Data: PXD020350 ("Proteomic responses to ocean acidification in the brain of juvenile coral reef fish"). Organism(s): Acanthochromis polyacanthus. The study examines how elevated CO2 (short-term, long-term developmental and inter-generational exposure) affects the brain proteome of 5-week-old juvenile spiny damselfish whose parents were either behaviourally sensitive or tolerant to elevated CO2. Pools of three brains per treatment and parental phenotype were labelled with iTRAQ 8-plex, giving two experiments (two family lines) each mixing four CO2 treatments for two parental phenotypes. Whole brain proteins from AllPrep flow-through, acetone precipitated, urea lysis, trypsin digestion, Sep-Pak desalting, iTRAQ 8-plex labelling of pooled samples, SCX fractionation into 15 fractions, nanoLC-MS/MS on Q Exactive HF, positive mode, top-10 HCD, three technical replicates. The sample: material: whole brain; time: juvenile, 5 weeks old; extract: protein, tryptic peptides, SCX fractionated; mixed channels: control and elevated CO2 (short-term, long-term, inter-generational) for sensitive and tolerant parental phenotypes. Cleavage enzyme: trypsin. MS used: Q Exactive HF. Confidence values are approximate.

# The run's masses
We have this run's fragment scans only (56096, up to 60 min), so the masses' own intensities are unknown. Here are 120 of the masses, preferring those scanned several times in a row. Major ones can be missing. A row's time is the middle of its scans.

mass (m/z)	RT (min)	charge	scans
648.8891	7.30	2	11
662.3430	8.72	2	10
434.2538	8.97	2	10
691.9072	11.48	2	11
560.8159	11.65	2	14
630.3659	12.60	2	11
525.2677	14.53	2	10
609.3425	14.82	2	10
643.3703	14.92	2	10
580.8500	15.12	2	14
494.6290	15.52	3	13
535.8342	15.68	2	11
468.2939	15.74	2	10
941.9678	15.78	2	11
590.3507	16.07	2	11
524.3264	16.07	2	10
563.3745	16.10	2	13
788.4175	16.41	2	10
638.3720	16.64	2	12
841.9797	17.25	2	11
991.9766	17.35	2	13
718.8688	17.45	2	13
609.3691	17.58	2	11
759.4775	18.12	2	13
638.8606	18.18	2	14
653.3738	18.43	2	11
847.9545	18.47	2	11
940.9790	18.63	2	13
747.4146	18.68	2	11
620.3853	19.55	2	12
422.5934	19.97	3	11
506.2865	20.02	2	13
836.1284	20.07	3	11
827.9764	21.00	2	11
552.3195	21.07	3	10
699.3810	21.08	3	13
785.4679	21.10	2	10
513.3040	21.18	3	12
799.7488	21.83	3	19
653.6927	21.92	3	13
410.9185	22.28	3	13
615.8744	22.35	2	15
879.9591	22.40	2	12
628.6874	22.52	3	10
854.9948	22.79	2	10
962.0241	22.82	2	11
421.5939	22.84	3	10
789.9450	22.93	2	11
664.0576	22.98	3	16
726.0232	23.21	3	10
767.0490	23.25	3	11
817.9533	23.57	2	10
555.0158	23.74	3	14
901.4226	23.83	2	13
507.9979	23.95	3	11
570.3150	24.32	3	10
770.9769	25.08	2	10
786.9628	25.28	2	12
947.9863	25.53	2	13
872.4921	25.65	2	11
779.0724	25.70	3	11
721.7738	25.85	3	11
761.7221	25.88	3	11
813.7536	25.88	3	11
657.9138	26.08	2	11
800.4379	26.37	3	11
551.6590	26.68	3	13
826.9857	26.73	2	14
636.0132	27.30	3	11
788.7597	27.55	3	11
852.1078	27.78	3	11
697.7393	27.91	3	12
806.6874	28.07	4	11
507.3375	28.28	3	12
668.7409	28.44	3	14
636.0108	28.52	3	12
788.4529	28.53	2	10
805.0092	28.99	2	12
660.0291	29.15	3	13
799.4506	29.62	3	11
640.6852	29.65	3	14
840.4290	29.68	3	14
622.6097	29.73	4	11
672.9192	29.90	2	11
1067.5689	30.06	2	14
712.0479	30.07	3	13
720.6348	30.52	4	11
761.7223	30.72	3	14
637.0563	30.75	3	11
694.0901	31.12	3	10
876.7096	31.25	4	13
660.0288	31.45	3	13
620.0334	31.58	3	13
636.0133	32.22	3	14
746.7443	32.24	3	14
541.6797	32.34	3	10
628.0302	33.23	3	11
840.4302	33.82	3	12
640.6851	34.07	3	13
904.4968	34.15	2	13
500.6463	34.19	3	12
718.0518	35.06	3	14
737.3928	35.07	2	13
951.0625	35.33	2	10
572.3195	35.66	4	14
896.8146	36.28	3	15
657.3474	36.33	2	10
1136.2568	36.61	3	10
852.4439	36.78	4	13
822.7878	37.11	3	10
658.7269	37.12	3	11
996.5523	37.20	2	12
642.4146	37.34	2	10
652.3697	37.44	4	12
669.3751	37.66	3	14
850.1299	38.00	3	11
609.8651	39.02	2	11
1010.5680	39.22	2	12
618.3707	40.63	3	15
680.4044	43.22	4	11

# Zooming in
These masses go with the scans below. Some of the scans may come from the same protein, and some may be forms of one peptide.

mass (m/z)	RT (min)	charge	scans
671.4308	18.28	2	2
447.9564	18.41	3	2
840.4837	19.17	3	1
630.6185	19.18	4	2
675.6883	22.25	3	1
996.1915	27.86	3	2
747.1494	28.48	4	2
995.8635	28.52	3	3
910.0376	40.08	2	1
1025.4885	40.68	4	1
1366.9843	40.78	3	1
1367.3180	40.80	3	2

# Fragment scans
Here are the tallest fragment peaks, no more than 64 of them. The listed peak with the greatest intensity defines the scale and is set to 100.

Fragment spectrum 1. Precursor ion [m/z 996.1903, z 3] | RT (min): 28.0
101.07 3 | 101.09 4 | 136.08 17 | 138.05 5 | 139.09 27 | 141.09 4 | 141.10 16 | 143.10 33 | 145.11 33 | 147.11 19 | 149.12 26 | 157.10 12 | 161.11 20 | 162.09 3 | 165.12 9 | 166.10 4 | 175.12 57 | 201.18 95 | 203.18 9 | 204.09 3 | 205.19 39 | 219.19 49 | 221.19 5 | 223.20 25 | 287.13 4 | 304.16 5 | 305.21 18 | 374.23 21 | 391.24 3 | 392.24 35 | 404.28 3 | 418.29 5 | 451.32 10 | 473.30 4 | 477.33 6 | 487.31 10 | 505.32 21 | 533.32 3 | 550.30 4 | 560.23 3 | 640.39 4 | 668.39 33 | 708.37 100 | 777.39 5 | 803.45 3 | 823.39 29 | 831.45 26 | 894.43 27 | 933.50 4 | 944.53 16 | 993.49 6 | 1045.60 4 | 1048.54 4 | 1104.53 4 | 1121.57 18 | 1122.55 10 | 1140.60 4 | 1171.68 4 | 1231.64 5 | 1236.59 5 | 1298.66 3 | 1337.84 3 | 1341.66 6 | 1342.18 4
Ion assignments: y1 +R (175.12); y2 +E (304.16); y4 +FV (550.30); y6 +SA (708.37); y7 +N[+0.9840] (823.39); y8 +A (894.43); y9 +V (993.49); y10 +Q (1121.57); y11 +D (1236.59); b1 +[+304.2054]-S (392.24); b2 +I (505.32); b3 +Y (668.39); b4 +Y (831.45); b5 +I (944.53); b6 +T (1045.60); b8 +GE (1231.64); b11^2 +SK[+304.2054]D (933.50); b19^2 (1342.18); y2-NH3 (287.13); y10-NH3 (1104.53); b2-H2O (487.31); a2 (477.33); a3 (640.39); Q immonium (101.07); Y immonium (136.08); whole tag (305.21)
Top candidate: [+304.2054]-SIYYITGESK[+304.2054]DQVAN[+0.9840]SAFVER
Estimated confidence: 99%
Source protein: Heat shock protein 90, alpha (cytosolic), class B member 1 (A0A3Q1F6G4)

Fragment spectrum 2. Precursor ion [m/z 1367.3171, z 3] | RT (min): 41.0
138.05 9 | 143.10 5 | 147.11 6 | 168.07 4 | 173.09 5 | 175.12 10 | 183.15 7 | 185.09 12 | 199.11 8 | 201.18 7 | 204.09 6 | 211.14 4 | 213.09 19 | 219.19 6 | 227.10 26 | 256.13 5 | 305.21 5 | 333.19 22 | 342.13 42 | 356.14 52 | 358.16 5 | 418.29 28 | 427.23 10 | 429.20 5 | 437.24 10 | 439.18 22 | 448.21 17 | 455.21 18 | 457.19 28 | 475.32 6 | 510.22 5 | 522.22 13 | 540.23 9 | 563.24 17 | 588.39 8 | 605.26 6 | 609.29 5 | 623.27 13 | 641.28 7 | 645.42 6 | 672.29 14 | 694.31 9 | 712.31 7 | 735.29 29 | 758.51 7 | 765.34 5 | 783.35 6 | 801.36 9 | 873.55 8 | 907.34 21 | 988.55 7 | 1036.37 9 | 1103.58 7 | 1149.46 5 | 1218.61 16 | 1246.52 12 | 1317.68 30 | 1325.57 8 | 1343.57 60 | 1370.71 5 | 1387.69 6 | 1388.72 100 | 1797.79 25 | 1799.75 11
Ion assignments: y1 +R (175.12); y3 +AS (333.19); y4 +D (448.21); y5 +D (563.24); y7 +GD (735.29); y9 +GD (907.34); y10 +E (1036.37); y11 +L (1149.46); y12 +P (1246.52); y13 +P (1343.57); y13^2 (672.29); y17 (1797.79); b1 +[+304.2054]-L (418.29); b2 +G (475.32); b3 +L (588.39); b4 +G (645.42); b5 +I (758.51); b6 +D (873.55); b7 +D (988.55); b8 +D (1103.58); b9 +D (1218.61); b10 +V (1317.68); b11 +A (1388.72); y13-H2O (1325.57); b11-H2O (1370.71); internal TA (173.09); internal IP-CO (183.15); internal PD-CO (185.09); internal PE-CO (199.11); internal IP (211.14); internal PD (213.09); internal PE (227.10); internal PDE (342.13); internal PEE (356.14); internal DEI (358.16); internal EIPP (437.24); internal IPDE (455.21); internal PEET (457.19); internal PPLEGD (609.29)
Top candidate: [+304.2054]-LGLGIDDDDVAPEETTTAAIPDEIPPLEGDGDDDASR isolated at M+1
Estimated confidence: 99%
Source protein: Heat shock protein 90, alpha (cytosolic), class B member 1 (A0A3Q1F6G4)

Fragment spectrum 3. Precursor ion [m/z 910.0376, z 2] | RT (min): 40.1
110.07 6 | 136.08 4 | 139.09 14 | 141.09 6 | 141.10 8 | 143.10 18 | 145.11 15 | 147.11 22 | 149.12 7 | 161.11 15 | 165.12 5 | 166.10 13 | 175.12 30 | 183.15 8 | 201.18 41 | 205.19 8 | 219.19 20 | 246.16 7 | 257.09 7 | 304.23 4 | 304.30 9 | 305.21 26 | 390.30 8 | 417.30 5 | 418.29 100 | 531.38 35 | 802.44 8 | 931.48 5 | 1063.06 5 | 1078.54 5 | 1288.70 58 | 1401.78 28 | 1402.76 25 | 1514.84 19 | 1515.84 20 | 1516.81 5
Ion assignments: y1 +R (175.12); y7 (802.44); y8 +E (931.48); y9 +F (1078.54); y11 +PI (1288.70); y12 +L (1401.78); b1 +[+304.2054]-I (418.29); b2 +L (531.38); b11-NH3 (1514.84); a1 (390.30); whole tag (305.21); b11-NH3 M+1 (1515.84)
Top candidate: [+304.2054]-ILPIFEGTNEILR
Estimated confidence: 99%
Source protein: Acyl-CoA dehydrogenase family, member 9 (A0A3Q1GTV1)

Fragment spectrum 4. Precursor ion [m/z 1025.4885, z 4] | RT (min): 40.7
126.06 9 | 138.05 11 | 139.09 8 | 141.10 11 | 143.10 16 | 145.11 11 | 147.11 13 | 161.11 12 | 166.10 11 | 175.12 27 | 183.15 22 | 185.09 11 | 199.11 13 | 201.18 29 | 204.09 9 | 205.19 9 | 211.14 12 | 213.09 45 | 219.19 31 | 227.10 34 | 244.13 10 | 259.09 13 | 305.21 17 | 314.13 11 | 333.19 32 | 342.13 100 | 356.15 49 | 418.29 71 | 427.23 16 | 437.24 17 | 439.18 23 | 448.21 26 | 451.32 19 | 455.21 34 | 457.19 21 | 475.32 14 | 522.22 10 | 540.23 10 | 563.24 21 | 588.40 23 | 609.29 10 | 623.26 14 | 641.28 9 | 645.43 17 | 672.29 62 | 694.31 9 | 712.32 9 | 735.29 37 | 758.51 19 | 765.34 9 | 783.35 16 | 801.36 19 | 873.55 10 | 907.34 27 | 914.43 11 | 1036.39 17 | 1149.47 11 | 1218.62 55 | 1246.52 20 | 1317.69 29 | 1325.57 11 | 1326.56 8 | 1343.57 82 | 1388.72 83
Ion assignments: y1 +R (175.12); y3 +AS (333.19); y4 +D (448.21); y5 +D (563.24); y7 +GD (735.29); y9 +GD (907.34); y10 +E (1036.39); y11 +L (1149.47); y12 +P (1246.52); y13 +P (1343.57); y13^2 (672.29); b1 +[+304.2054]-L (418.29); b2 +G (475.32); b3 +L (588.40); b4 +G (645.43); b5 +I (758.51); b9 (1218.62); b10 +V (1317.69); b11 +A (1388.72); y13-H2O (1325.57); y13-NH3 (1326.56); internal IP-CO (183.15); internal PD-CO (185.09); internal PE-CO (199.11); internal IP (211.14); internal PD (213.09); internal PE (227.10); internal TAA (244.13); internal EE (259.09); internal PDE (342.13); internal PEE (356.15); internal EIPP (437.24); internal IPDE (455.21); internal PEET (457.19)
Top candidate: [+304.2054]-LGLGIDDDDVAPEETTTAAIPDEIPPLEGDGDDDASR
Estimated confidence: 99%
Source protein: Heat shock protein 90, alpha (cytosolic), class B member 1 (A0A3Q1F6G4)

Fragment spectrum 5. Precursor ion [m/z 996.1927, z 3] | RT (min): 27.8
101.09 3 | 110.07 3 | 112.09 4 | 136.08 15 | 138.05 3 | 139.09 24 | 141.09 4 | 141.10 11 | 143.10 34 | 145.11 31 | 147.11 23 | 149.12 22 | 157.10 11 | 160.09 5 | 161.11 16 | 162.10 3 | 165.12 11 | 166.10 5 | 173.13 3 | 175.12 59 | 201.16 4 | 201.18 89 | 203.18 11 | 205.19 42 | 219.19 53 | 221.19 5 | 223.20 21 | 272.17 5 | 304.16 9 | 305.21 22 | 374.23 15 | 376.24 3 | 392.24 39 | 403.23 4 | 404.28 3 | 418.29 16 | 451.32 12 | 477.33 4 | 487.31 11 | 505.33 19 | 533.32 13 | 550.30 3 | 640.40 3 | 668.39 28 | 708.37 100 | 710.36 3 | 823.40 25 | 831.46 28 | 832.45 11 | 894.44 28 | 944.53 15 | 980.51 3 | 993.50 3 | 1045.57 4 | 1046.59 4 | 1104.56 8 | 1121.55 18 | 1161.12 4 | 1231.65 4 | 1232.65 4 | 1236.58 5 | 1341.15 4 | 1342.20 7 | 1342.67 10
Same precursor as scan 1 and at about the same time. Shared peaks include that scan's y2, y4, y6, y7, y8, y9, y10 and y11.
Ion assignments: y1 +R (175.12); y2 +E (304.16); y3 +V (403.23); y4 +F (550.30); y6 +SA (708.37); y7 +N[+0.9840] (823.40); y8 +A (894.44); y9 +V (993.50); y10 +Q (1121.55); y11 +D (1236.58); b1 +[+304.2054]-S (392.24); b2 +I (505.33); b3 +Y (668.39); b4 +Y (831.46); b5 +I (944.53); b6 +T (1045.57); b8 +GE (1231.65); b19^2 (1342.20); b2-H2O (487.31); a2 (477.33); a3 (640.40); R-NH3 immonium (112.09); Y immonium (136.08); whole tag (305.21); b8 M+1 (1232.65)
Top candidate: [+304.2054]-SIYYITGESK[+304.2054]DQVAN[+0.9840]SAFVER
Estimated confidence: 99%
Source protein: Heat shock protein 90, alpha (cytosolic), class B member 1 (A0A3Q1F6G4)

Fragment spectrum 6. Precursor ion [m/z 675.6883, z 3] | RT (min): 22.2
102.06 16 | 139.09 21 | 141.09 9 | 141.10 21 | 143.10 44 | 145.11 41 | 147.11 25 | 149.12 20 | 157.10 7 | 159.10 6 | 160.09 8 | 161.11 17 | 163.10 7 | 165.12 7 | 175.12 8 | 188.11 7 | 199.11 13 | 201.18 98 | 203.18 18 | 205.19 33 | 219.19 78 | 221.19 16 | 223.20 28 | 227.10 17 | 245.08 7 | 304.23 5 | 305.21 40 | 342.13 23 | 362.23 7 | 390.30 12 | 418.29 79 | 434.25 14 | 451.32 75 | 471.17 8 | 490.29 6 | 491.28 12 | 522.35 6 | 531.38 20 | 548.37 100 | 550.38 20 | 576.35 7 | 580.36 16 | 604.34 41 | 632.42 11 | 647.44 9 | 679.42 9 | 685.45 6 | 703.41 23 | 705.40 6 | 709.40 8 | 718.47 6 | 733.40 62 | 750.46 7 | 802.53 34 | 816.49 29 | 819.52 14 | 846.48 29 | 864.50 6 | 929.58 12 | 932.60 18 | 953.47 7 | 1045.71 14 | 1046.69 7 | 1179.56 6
Ion assignments: y1 +K[+304.2054] (451.32); y2 +E (580.36); y3 +E (709.40); y5 +DE (953.47); y7 +PE (1179.56); b1 +[+304.2054]-E (434.25); b2 +G (491.28); b4 +LE (733.40); b5 +L (846.48); a4 (705.40); E immonium (102.06); whole tag (305.21)
Top candidate: [+304.2054]-EGLELPEDEEEK[+304.2054]
Estimated confidence: 99%
Source protein: Heat shock protein 90, alpha (cytosolic), class B member 1 (A0A3Q1F6G4)

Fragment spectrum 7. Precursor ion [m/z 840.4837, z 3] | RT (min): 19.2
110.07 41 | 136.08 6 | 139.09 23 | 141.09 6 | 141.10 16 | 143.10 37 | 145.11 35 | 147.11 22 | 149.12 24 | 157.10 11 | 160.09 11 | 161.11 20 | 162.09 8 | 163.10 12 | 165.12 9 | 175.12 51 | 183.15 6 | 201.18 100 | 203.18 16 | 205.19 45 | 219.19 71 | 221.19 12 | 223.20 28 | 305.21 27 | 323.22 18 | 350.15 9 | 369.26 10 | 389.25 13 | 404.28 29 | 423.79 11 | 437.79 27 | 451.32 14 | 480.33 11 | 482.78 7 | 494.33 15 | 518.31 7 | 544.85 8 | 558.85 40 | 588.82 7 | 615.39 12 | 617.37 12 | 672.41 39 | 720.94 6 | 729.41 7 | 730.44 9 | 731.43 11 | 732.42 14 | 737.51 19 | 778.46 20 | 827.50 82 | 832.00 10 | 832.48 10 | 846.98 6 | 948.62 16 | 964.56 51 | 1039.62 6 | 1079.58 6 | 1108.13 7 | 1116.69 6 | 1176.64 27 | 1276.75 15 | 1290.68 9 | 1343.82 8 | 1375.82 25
Ion assignments: y1 +R (175.12); y3 +TL (389.25); y5 +VE (617.37); y6 +I (730.44); y7 +P (827.50); y8 +H (964.56); y8^2 (482.78); y9 +D (1079.58); y10 +P (1176.64); y10^2 (588.82); y11 +N (1290.68); b1 +[+304.2054]-K[+304.2054] (737.51); b1^2 (369.26); b2^2 +H (437.79); b3^2 +L (494.33); b4 +E (1116.69); b4^2 (558.85); b5^2 +I (615.39); b6 +N (1343.82); b6^2 (672.41); b7^2 +P (720.94); b8^2 +D (778.46); b9^2 +H (846.98); internal PDH (350.15); H immonium (110.07); whole tag (305.21)
Top candidate: [+304.2054]-K[+304.2054]HLEINPDHPIVETLR
Estimated confidence: 90%
Source protein: Heat shock protein 90, alpha (cytosolic), class B member 1 (A0A3Q1F6G4)

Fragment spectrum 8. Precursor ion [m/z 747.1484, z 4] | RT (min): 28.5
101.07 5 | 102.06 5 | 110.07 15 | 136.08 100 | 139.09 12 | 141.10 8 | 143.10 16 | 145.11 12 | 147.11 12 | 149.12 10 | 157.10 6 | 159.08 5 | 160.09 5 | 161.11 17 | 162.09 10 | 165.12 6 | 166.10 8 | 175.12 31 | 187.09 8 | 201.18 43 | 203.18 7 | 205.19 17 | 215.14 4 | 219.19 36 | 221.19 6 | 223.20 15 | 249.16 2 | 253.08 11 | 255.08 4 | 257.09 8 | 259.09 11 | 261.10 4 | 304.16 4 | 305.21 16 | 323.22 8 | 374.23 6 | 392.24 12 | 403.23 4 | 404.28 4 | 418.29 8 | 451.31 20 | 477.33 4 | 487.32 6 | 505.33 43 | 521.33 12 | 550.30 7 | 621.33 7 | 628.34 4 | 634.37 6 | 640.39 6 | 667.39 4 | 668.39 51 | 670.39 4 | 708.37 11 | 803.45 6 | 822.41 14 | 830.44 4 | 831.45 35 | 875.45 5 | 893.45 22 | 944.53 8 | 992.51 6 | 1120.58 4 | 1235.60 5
Compared with scan 1, the neutral mass is about 0.98 Da lighter. Shared peaks include scan 1's b2, b3, b4, b5, y1, y2, y4 and y6. Shifted by that mass: scan 1's y7 to 822.41, y8 to 893.45, y9 to 992.51, y10 to 1120.58, y11 to 1235.60.
Ion assignments: y1 +R (175.12); y2 +E (304.16); y3 +V (403.23); y4 +F (550.30); y5 +A (621.33); y6 +S (708.37); y7 +N (822.41); y8 +A (893.45); y9 +V (992.51); y10 +Q (1120.58); y11 +D (1235.60); b1 +[+304.2054]-S (392.24); b2 +I (505.33); b3 +Y (668.39); b4 +Y (831.45); b5 +I (944.53); b2-H2O (487.32); a2 (477.33); a3 (640.39); internal TG (159.08); internal IT (215.14); Q immonium (101.07); E immonium (102.06); Y immonium (136.08)
Top candidate: [+304.2054]-SIYYITGESK[+304.2054]DQVANSAFVER
Estimated confidence: 99%
Source protein: Heat shock protein 90, alpha (cytosolic), class B member 1 (A0A3Q1F6G4)

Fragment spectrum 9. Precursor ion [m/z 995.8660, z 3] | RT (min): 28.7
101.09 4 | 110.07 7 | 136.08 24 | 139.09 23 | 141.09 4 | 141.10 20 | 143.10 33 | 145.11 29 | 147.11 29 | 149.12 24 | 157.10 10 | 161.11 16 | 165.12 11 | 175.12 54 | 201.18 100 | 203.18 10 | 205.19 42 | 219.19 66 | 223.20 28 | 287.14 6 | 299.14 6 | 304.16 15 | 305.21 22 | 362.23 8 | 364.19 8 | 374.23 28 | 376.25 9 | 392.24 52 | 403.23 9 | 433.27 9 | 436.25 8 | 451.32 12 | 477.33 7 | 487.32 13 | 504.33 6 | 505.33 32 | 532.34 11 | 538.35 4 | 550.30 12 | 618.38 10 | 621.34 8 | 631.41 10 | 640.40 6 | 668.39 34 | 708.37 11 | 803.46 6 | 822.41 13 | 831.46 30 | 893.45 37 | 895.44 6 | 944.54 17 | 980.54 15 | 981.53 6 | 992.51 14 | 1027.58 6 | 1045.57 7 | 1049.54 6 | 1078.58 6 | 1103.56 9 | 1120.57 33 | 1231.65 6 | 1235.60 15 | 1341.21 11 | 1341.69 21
The same neutral mass as scan 8, at another charge and at about the same time. Recurring here: that scan's y4, y5, y6, y7, y8, y9, y10 and y11.
Ion assignments: y1 +R (175.12); y2 +E (304.16); y3 +V (403.23); y4 +F (550.30); y5 +A (621.34); y6 +S (708.37); y7 +N (822.41); y8 +A (893.45); y9 +V (992.51); y10 +Q (1120.57); y11 +D (1235.60); b1 +[+304.2054]-S (392.24); b2 +I (505.33); b3 +Y (668.39); b4 +Y (831.46); b5 +I (944.54); b6 +T (1045.57); b8 +GE (1231.65); y2-NH3 (287.14); y10-NH3 (1103.56); b2-H2O (487.32); b6-H2O (1027.58); a2 (477.33); a3 (640.40); a4 (803.46); Y immonium (136.08); whole tag (305.21)
Top candidate: [+304.2054]-SIYYITGESK[+304.2054]DQVANSAFVER
Estimated confidence: 99%
Source protein: Heat shock protein 90, alpha (cytosolic), class B member 1 (A0A3Q1F6G4)

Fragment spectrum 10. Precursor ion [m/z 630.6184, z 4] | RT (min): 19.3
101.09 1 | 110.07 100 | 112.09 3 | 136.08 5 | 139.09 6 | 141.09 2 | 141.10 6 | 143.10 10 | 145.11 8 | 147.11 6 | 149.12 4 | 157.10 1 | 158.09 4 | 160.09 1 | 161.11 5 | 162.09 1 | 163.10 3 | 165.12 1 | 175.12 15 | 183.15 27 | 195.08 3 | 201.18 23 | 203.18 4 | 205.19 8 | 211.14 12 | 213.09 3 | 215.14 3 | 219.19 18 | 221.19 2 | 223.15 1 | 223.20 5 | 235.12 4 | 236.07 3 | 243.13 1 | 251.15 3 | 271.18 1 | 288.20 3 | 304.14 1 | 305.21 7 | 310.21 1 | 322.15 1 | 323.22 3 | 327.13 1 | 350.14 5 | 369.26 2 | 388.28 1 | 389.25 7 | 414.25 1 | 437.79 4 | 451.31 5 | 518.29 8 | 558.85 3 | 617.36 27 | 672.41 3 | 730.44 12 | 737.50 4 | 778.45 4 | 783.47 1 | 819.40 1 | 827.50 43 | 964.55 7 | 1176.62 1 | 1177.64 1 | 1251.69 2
Same neutral mass as scan 7, in a different charge state and at about the same time. Shared peaks include scan 7's b8^2, y1, y3, y5, y6, y7, y8 and y10.
Ion assignments: y1 +R (175.12); y2 +L (288.20); y3 +T (389.25); y4 +E (518.29); y5 +V (617.36); y6 +I (730.44); y7 +P (827.50); y7^2 (414.25); y8 +H (964.55); y10 +PD (1176.62); b1 +[+304.2054]-K[+304.2054] (737.50); b1^2 (369.26); b2^2 +H (437.79); b4^2 +LE (558.85); b6^2 +IN (672.41); b8^2 +PD (778.45); y1-NH3 (158.09); y2-NH3 (271.18); internal PI-CO (183.15); internal PI (211.14); internal PD (213.09); internal TL (215.14); internal HL-CO (223.15); internal HP (235.12); internal LE (243.13); internal HL (251.15); internal PIV (310.21); internal NPD (327.13); internal PDH (350.14); H immonium (110.07); R-NH3 immonium (112.09); whole tag (305.21); y10 M+1 (1177.64)
Top candidate: [+304.2054]-K[+304.2054]HLEINPDHPIVETLR
Estimated confidence: 99%
Source protein: Heat shock protein 90, alpha (cytosolic), class B member 1 (A0A3Q1F6G4)

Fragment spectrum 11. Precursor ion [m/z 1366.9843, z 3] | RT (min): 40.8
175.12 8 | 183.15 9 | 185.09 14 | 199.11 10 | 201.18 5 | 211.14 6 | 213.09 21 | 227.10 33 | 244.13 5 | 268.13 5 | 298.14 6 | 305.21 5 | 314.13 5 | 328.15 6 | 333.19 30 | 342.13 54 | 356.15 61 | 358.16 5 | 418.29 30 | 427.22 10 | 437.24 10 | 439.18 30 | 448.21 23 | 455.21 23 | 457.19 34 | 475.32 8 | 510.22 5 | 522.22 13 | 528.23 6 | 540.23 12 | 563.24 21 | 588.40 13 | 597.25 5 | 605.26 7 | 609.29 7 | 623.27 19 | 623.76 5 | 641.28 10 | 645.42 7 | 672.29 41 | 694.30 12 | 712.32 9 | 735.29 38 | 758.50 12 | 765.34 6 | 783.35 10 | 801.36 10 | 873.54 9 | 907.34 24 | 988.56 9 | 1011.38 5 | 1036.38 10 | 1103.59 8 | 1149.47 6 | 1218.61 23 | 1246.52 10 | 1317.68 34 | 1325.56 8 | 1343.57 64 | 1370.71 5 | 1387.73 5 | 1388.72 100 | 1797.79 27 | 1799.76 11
Same neutral mass as scan 4, at another charge and at about the same time. Recurring here: that scan's y5, y7, y9, y10, y11, y12, y13 and y13^2.
Ion assignments: y1 +R (175.12); y3 +AS (333.19); y4 +D (448.21); y5 +D (563.24); y7 +GD (735.29); y9 +GD (907.34); y10 +E (1036.38); y11 +L (1149.47); y12 +P (1246.52); y12^2 (623.76); y13 +P (1343.57); y13^2 (672.29); y17 (1797.79); b1 +[+304.2054]-L (418.29); b2 +G (475.32); b3 +L (588.40); b4 +G (645.42); b5 +I (758.50); b6 +D (873.54); b7 +D (988.56); b8 +D (1103.59); b9 +D (1218.61); b10 +V (1317.68); b11 +A (1388.72); y13-H2O (1325.56); b11-H2O (1370.71); internal IP-CO (183.15); internal PD-CO (185.09); internal PE-CO (199.11); internal IP (211.14); internal PD (213.09); internal PE (227.10); internal TAA (244.13); internal APE (298.14); internal PDE (342.13); internal PEE (356.15); internal DEI (358.16); internal EIPP (437.24); internal IPDE (455.21); internal PEET (457.19); internal PPLEGD (609.29); whole tag (305.21)
Top candidate: [+304.2054]-LGLGIDDDDVAPEETTTAAIPDEIPPLEGDGDDDASR
Estimated confidence: 99%
Source protein: Heat shock protein 90, alpha (cytosolic), class B member 1 (A0A3Q1F6G4)

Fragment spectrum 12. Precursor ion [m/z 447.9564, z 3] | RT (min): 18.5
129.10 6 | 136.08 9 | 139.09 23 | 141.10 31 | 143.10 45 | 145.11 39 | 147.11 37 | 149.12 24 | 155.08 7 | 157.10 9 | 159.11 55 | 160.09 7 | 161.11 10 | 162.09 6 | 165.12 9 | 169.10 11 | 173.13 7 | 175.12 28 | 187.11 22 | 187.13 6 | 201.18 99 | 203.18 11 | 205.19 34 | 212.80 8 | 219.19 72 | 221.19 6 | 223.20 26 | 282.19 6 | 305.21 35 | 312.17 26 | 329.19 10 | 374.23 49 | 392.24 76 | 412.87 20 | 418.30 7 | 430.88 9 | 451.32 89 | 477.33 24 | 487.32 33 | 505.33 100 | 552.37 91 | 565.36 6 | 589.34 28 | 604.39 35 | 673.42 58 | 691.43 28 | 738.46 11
Ion assignments: y1 +K[+304.2054] (451.32); y2 +T (552.37); y4 +SV (738.46); b1 +[+304.2054]-S (392.24); b2 +L (505.33); b3 +V (604.39); b4 +S (691.43); b2-H2O (487.32); b4-H2O (673.42); a2 (477.33); whole tag (305.21)
Top candidate: [+304.2054]-SLVSVTK[+304.2054]
Estimated confidence: 99%
Source protein: Heat shock protein 90, alpha (cytosolic), class B member 1 (A0A3Q1F6G4)

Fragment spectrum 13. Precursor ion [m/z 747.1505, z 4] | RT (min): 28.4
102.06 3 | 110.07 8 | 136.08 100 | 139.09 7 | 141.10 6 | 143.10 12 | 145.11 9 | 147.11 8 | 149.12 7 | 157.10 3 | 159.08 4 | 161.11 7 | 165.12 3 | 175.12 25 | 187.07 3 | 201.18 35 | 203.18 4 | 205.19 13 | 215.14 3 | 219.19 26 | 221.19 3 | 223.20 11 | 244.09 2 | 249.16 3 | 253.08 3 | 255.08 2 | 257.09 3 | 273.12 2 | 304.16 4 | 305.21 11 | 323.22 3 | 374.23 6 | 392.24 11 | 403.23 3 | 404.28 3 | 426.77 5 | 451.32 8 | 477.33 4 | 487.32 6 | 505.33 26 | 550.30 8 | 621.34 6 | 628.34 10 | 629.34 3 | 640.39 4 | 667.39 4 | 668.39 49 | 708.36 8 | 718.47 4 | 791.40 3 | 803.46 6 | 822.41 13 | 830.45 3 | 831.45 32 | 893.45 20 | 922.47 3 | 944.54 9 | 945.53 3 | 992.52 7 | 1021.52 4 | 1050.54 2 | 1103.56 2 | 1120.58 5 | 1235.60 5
Same neutral mass as scan 9, in a different charge state and at about the same time. Recurring here: that scan's y4, y5, y6, y7, y8, y9, y10 and y11.
Ion assignments: y1 +R (175.12); y2 +E (304.16); y3 +V (403.23); y4 +F (550.30); y5 +A (621.34); y6 +S (708.36); y7 +N (822.41); y8 +A (893.45); y9 +V (992.52); y10 +Q (1120.58); y11 +D (1235.60); y16^2 (1021.52); b1 +[+304.2054]-S (392.24); b2 +I (505.33); b3 +Y (668.39); b4 +Y (831.45); b5 +I (944.54); y10-NH3 (1103.56); b2-H2O (487.32); a2 (477.33); a3 (640.39); a4 (803.46); internal TG (159.08); internal GE (187.07); internal IT (215.14); internal DQ (244.09); internal ANS (273.12); E immonium (102.06); Y immonium (136.08); whole tag (305.21)
Top candidate: [+304.2054]-SIYYITGESK[+304.2054]DQVANSAFVER
Estimated confidence: 99%
Source protein: Heat shock protein 90, alpha (cytosolic), class B member 1 (A0A3Q1F6G4)

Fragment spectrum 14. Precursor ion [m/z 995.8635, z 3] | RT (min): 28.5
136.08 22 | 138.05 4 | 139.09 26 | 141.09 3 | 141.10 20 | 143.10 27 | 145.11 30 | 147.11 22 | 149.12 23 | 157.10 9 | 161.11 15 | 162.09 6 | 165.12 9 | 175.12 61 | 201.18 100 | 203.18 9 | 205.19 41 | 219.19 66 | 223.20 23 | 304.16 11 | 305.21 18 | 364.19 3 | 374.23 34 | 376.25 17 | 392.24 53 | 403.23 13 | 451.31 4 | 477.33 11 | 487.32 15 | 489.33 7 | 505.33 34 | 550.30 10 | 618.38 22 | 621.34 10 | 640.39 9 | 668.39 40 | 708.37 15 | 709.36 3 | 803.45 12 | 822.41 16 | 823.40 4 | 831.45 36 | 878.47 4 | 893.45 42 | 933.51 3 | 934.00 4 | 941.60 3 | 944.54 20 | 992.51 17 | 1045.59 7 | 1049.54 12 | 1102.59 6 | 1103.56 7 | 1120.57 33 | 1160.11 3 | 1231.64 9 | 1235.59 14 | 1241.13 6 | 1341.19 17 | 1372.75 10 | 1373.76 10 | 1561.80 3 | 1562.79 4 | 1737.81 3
Same neutral mass as scan 8, in a different charge state and at about the same time. The peaks in common include scan 8's y4, y5, y6, y7, y8, y9, y10 and y11.
Ion assignments: y1 +R (175.12); y2 +E (304.16); y3 +V (403.23); y4 +F (550.30); y5 +A (621.34); y6 +S (708.37); y7 +N (822.41); y8 +A (893.45); y9 +V (992.51); y10 +Q (1120.57); y11 +D (1235.59); y19^2 (1241.13); b1 +[+304.2054]-S (392.24); b2 +I (505.33); b3 +Y (668.39); b4 +Y (831.45); b5 +I (944.54); b6 +T (1045.59); b7 +G (1102.59); b8 +E (1231.64); b11^2 +SK[+304.2054]D (933.51); y10-NH3 (1103.56); b2-H2O (487.32); a2 (477.33); a3 (640.39); a4 (803.45); Y immonium (136.08); b11^2 M+1 (934.00)
Top candidate: [+304.2054]-SIYYITGESK[+304.2054]DQVANSAFVER
Estimated confidence: 99%
Source protein: Heat shock protein 90, alpha (cytosolic), class B member 1 (A0A3Q1F6G4)

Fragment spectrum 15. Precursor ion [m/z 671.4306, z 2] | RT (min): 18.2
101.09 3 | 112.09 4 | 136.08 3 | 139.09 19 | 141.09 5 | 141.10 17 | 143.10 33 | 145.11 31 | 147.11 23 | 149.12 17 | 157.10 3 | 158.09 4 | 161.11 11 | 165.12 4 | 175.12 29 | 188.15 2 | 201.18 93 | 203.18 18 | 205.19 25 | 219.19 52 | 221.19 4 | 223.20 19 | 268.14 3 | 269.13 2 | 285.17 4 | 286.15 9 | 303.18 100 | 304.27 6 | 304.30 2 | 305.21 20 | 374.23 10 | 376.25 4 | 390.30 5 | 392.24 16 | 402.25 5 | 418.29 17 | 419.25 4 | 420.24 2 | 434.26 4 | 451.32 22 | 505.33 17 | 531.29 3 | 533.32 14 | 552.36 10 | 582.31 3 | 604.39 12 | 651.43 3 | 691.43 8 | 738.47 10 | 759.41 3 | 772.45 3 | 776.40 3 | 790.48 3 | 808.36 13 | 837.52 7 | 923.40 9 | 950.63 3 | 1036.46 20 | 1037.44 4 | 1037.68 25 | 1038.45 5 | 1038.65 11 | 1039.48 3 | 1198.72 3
The same neutral mass as scan 12, at another charge and at about the same time. The peaks in common include scan 12's b1, b2, b3, b4, y1, y2 and y4.
Ion assignments: y1 +K[+304.2054] (451.32); y2 +T (552.36); y3 +V (651.43); y4 +S (738.47); y5 +V (837.52); y6 +L (950.63); b1 +[+304.2054]-S (392.24); b2 +L (505.33); b3 +V (604.39); b4 +S (691.43); whole tag (305.21)
Top candidate: [+304.2054]-SLVSVTK[+304.2054]
Estimated confidence: 90%
Source protein: Heat shock protein 90, alpha (cytosolic), class B member 1 (A0A3Q1F6G4)

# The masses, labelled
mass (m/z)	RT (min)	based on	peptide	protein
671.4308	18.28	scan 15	[+304.2054]-SLVSVTK[+304.2054]	Heat shock protein 90, alpha (cytosolic), class B member 1 (A0A3Q1F6G4)
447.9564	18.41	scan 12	[+304.2054]-SLVSVTK[+304.2054]	Heat shock protein 90, alpha (cytosolic), class B member 1 (A0A3Q1F6G4)
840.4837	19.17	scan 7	[+304.2054]-K[+304.2054]HLEINPDHPIVETLR	Heat shock protein 90, alpha (cytosolic), class B member 1 (A0A3Q1F6G4)
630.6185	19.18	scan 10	[+304.2054]-K[+304.2054]HLEINPDHPIVETLR	Heat shock protein 90, alpha (cytosolic), class B member 1 (A0A3Q1F6G4)
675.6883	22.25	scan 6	[+304.2054]-EGLELPEDEEEK[+304.2054]	Heat shock protein 90, alpha (cytosolic), class B member 1 (A0A3Q1F6G4)
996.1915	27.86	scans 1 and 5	[+304.2054]-SIYYITGESK[+304.2054]DQVAN[+0.9840]SAFVER	Heat shock protein 90, alpha (cytosolic), class B member 1 (A0A3Q1F6G4)
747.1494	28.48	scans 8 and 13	[+304.2054]-SIYYITGESK[+304.2054]DQVANSAFVER	Heat shock protein 90, alpha (cytosolic), class B member 1 (A0A3Q1F6G4)
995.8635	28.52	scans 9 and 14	[+304.2054]-SIYYITGESK[+304.2054]DQVANSAFVER	Heat shock protein 90, alpha (cytosolic), class B member 1 (A0A3Q1F6G4)
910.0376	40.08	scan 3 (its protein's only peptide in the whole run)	[+304.2054]-ILPIFEGTNEILR	Acyl-CoA dehydrogenase family, member 9 (A0A3Q1GTV1) (rests on one peptide)
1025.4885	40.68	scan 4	[+304.2054]-LGLGIDDDDVAPEETTTAAIPDEIPPLEGDGDDDASR	Heat shock protein 90, alpha (cytosolic), class B member 1 (A0A3Q1F6G4)
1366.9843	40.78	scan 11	[+304.2054]-LGLGIDDDDVAPEETTTAAIPDEIPPLEGDGDDDASR	Heat shock protein 90, alpha (cytosolic), class B member 1 (A0A3Q1F6G4)
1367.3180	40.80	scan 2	[+304.2054]-LGLGIDDDDVAPEETTTAAIPDEIPPLEGDGDDDASR isolated at M+1	Heat shock protein 90, alpha (cytosolic), class B member 1 (A0A3Q1F6G4)

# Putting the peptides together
- Scans 1, 2, 4, 5, 6, 7, 8, 9, 10, 11, 12, 13, 14 and 15: 5 peptides of Heat shock protein 90, alpha (cytosolic), class B member 1 (A0A3Q1F6G4). These scans cover residues 480-500, 530-548, 622-637 and 684-720 of its 725 residues.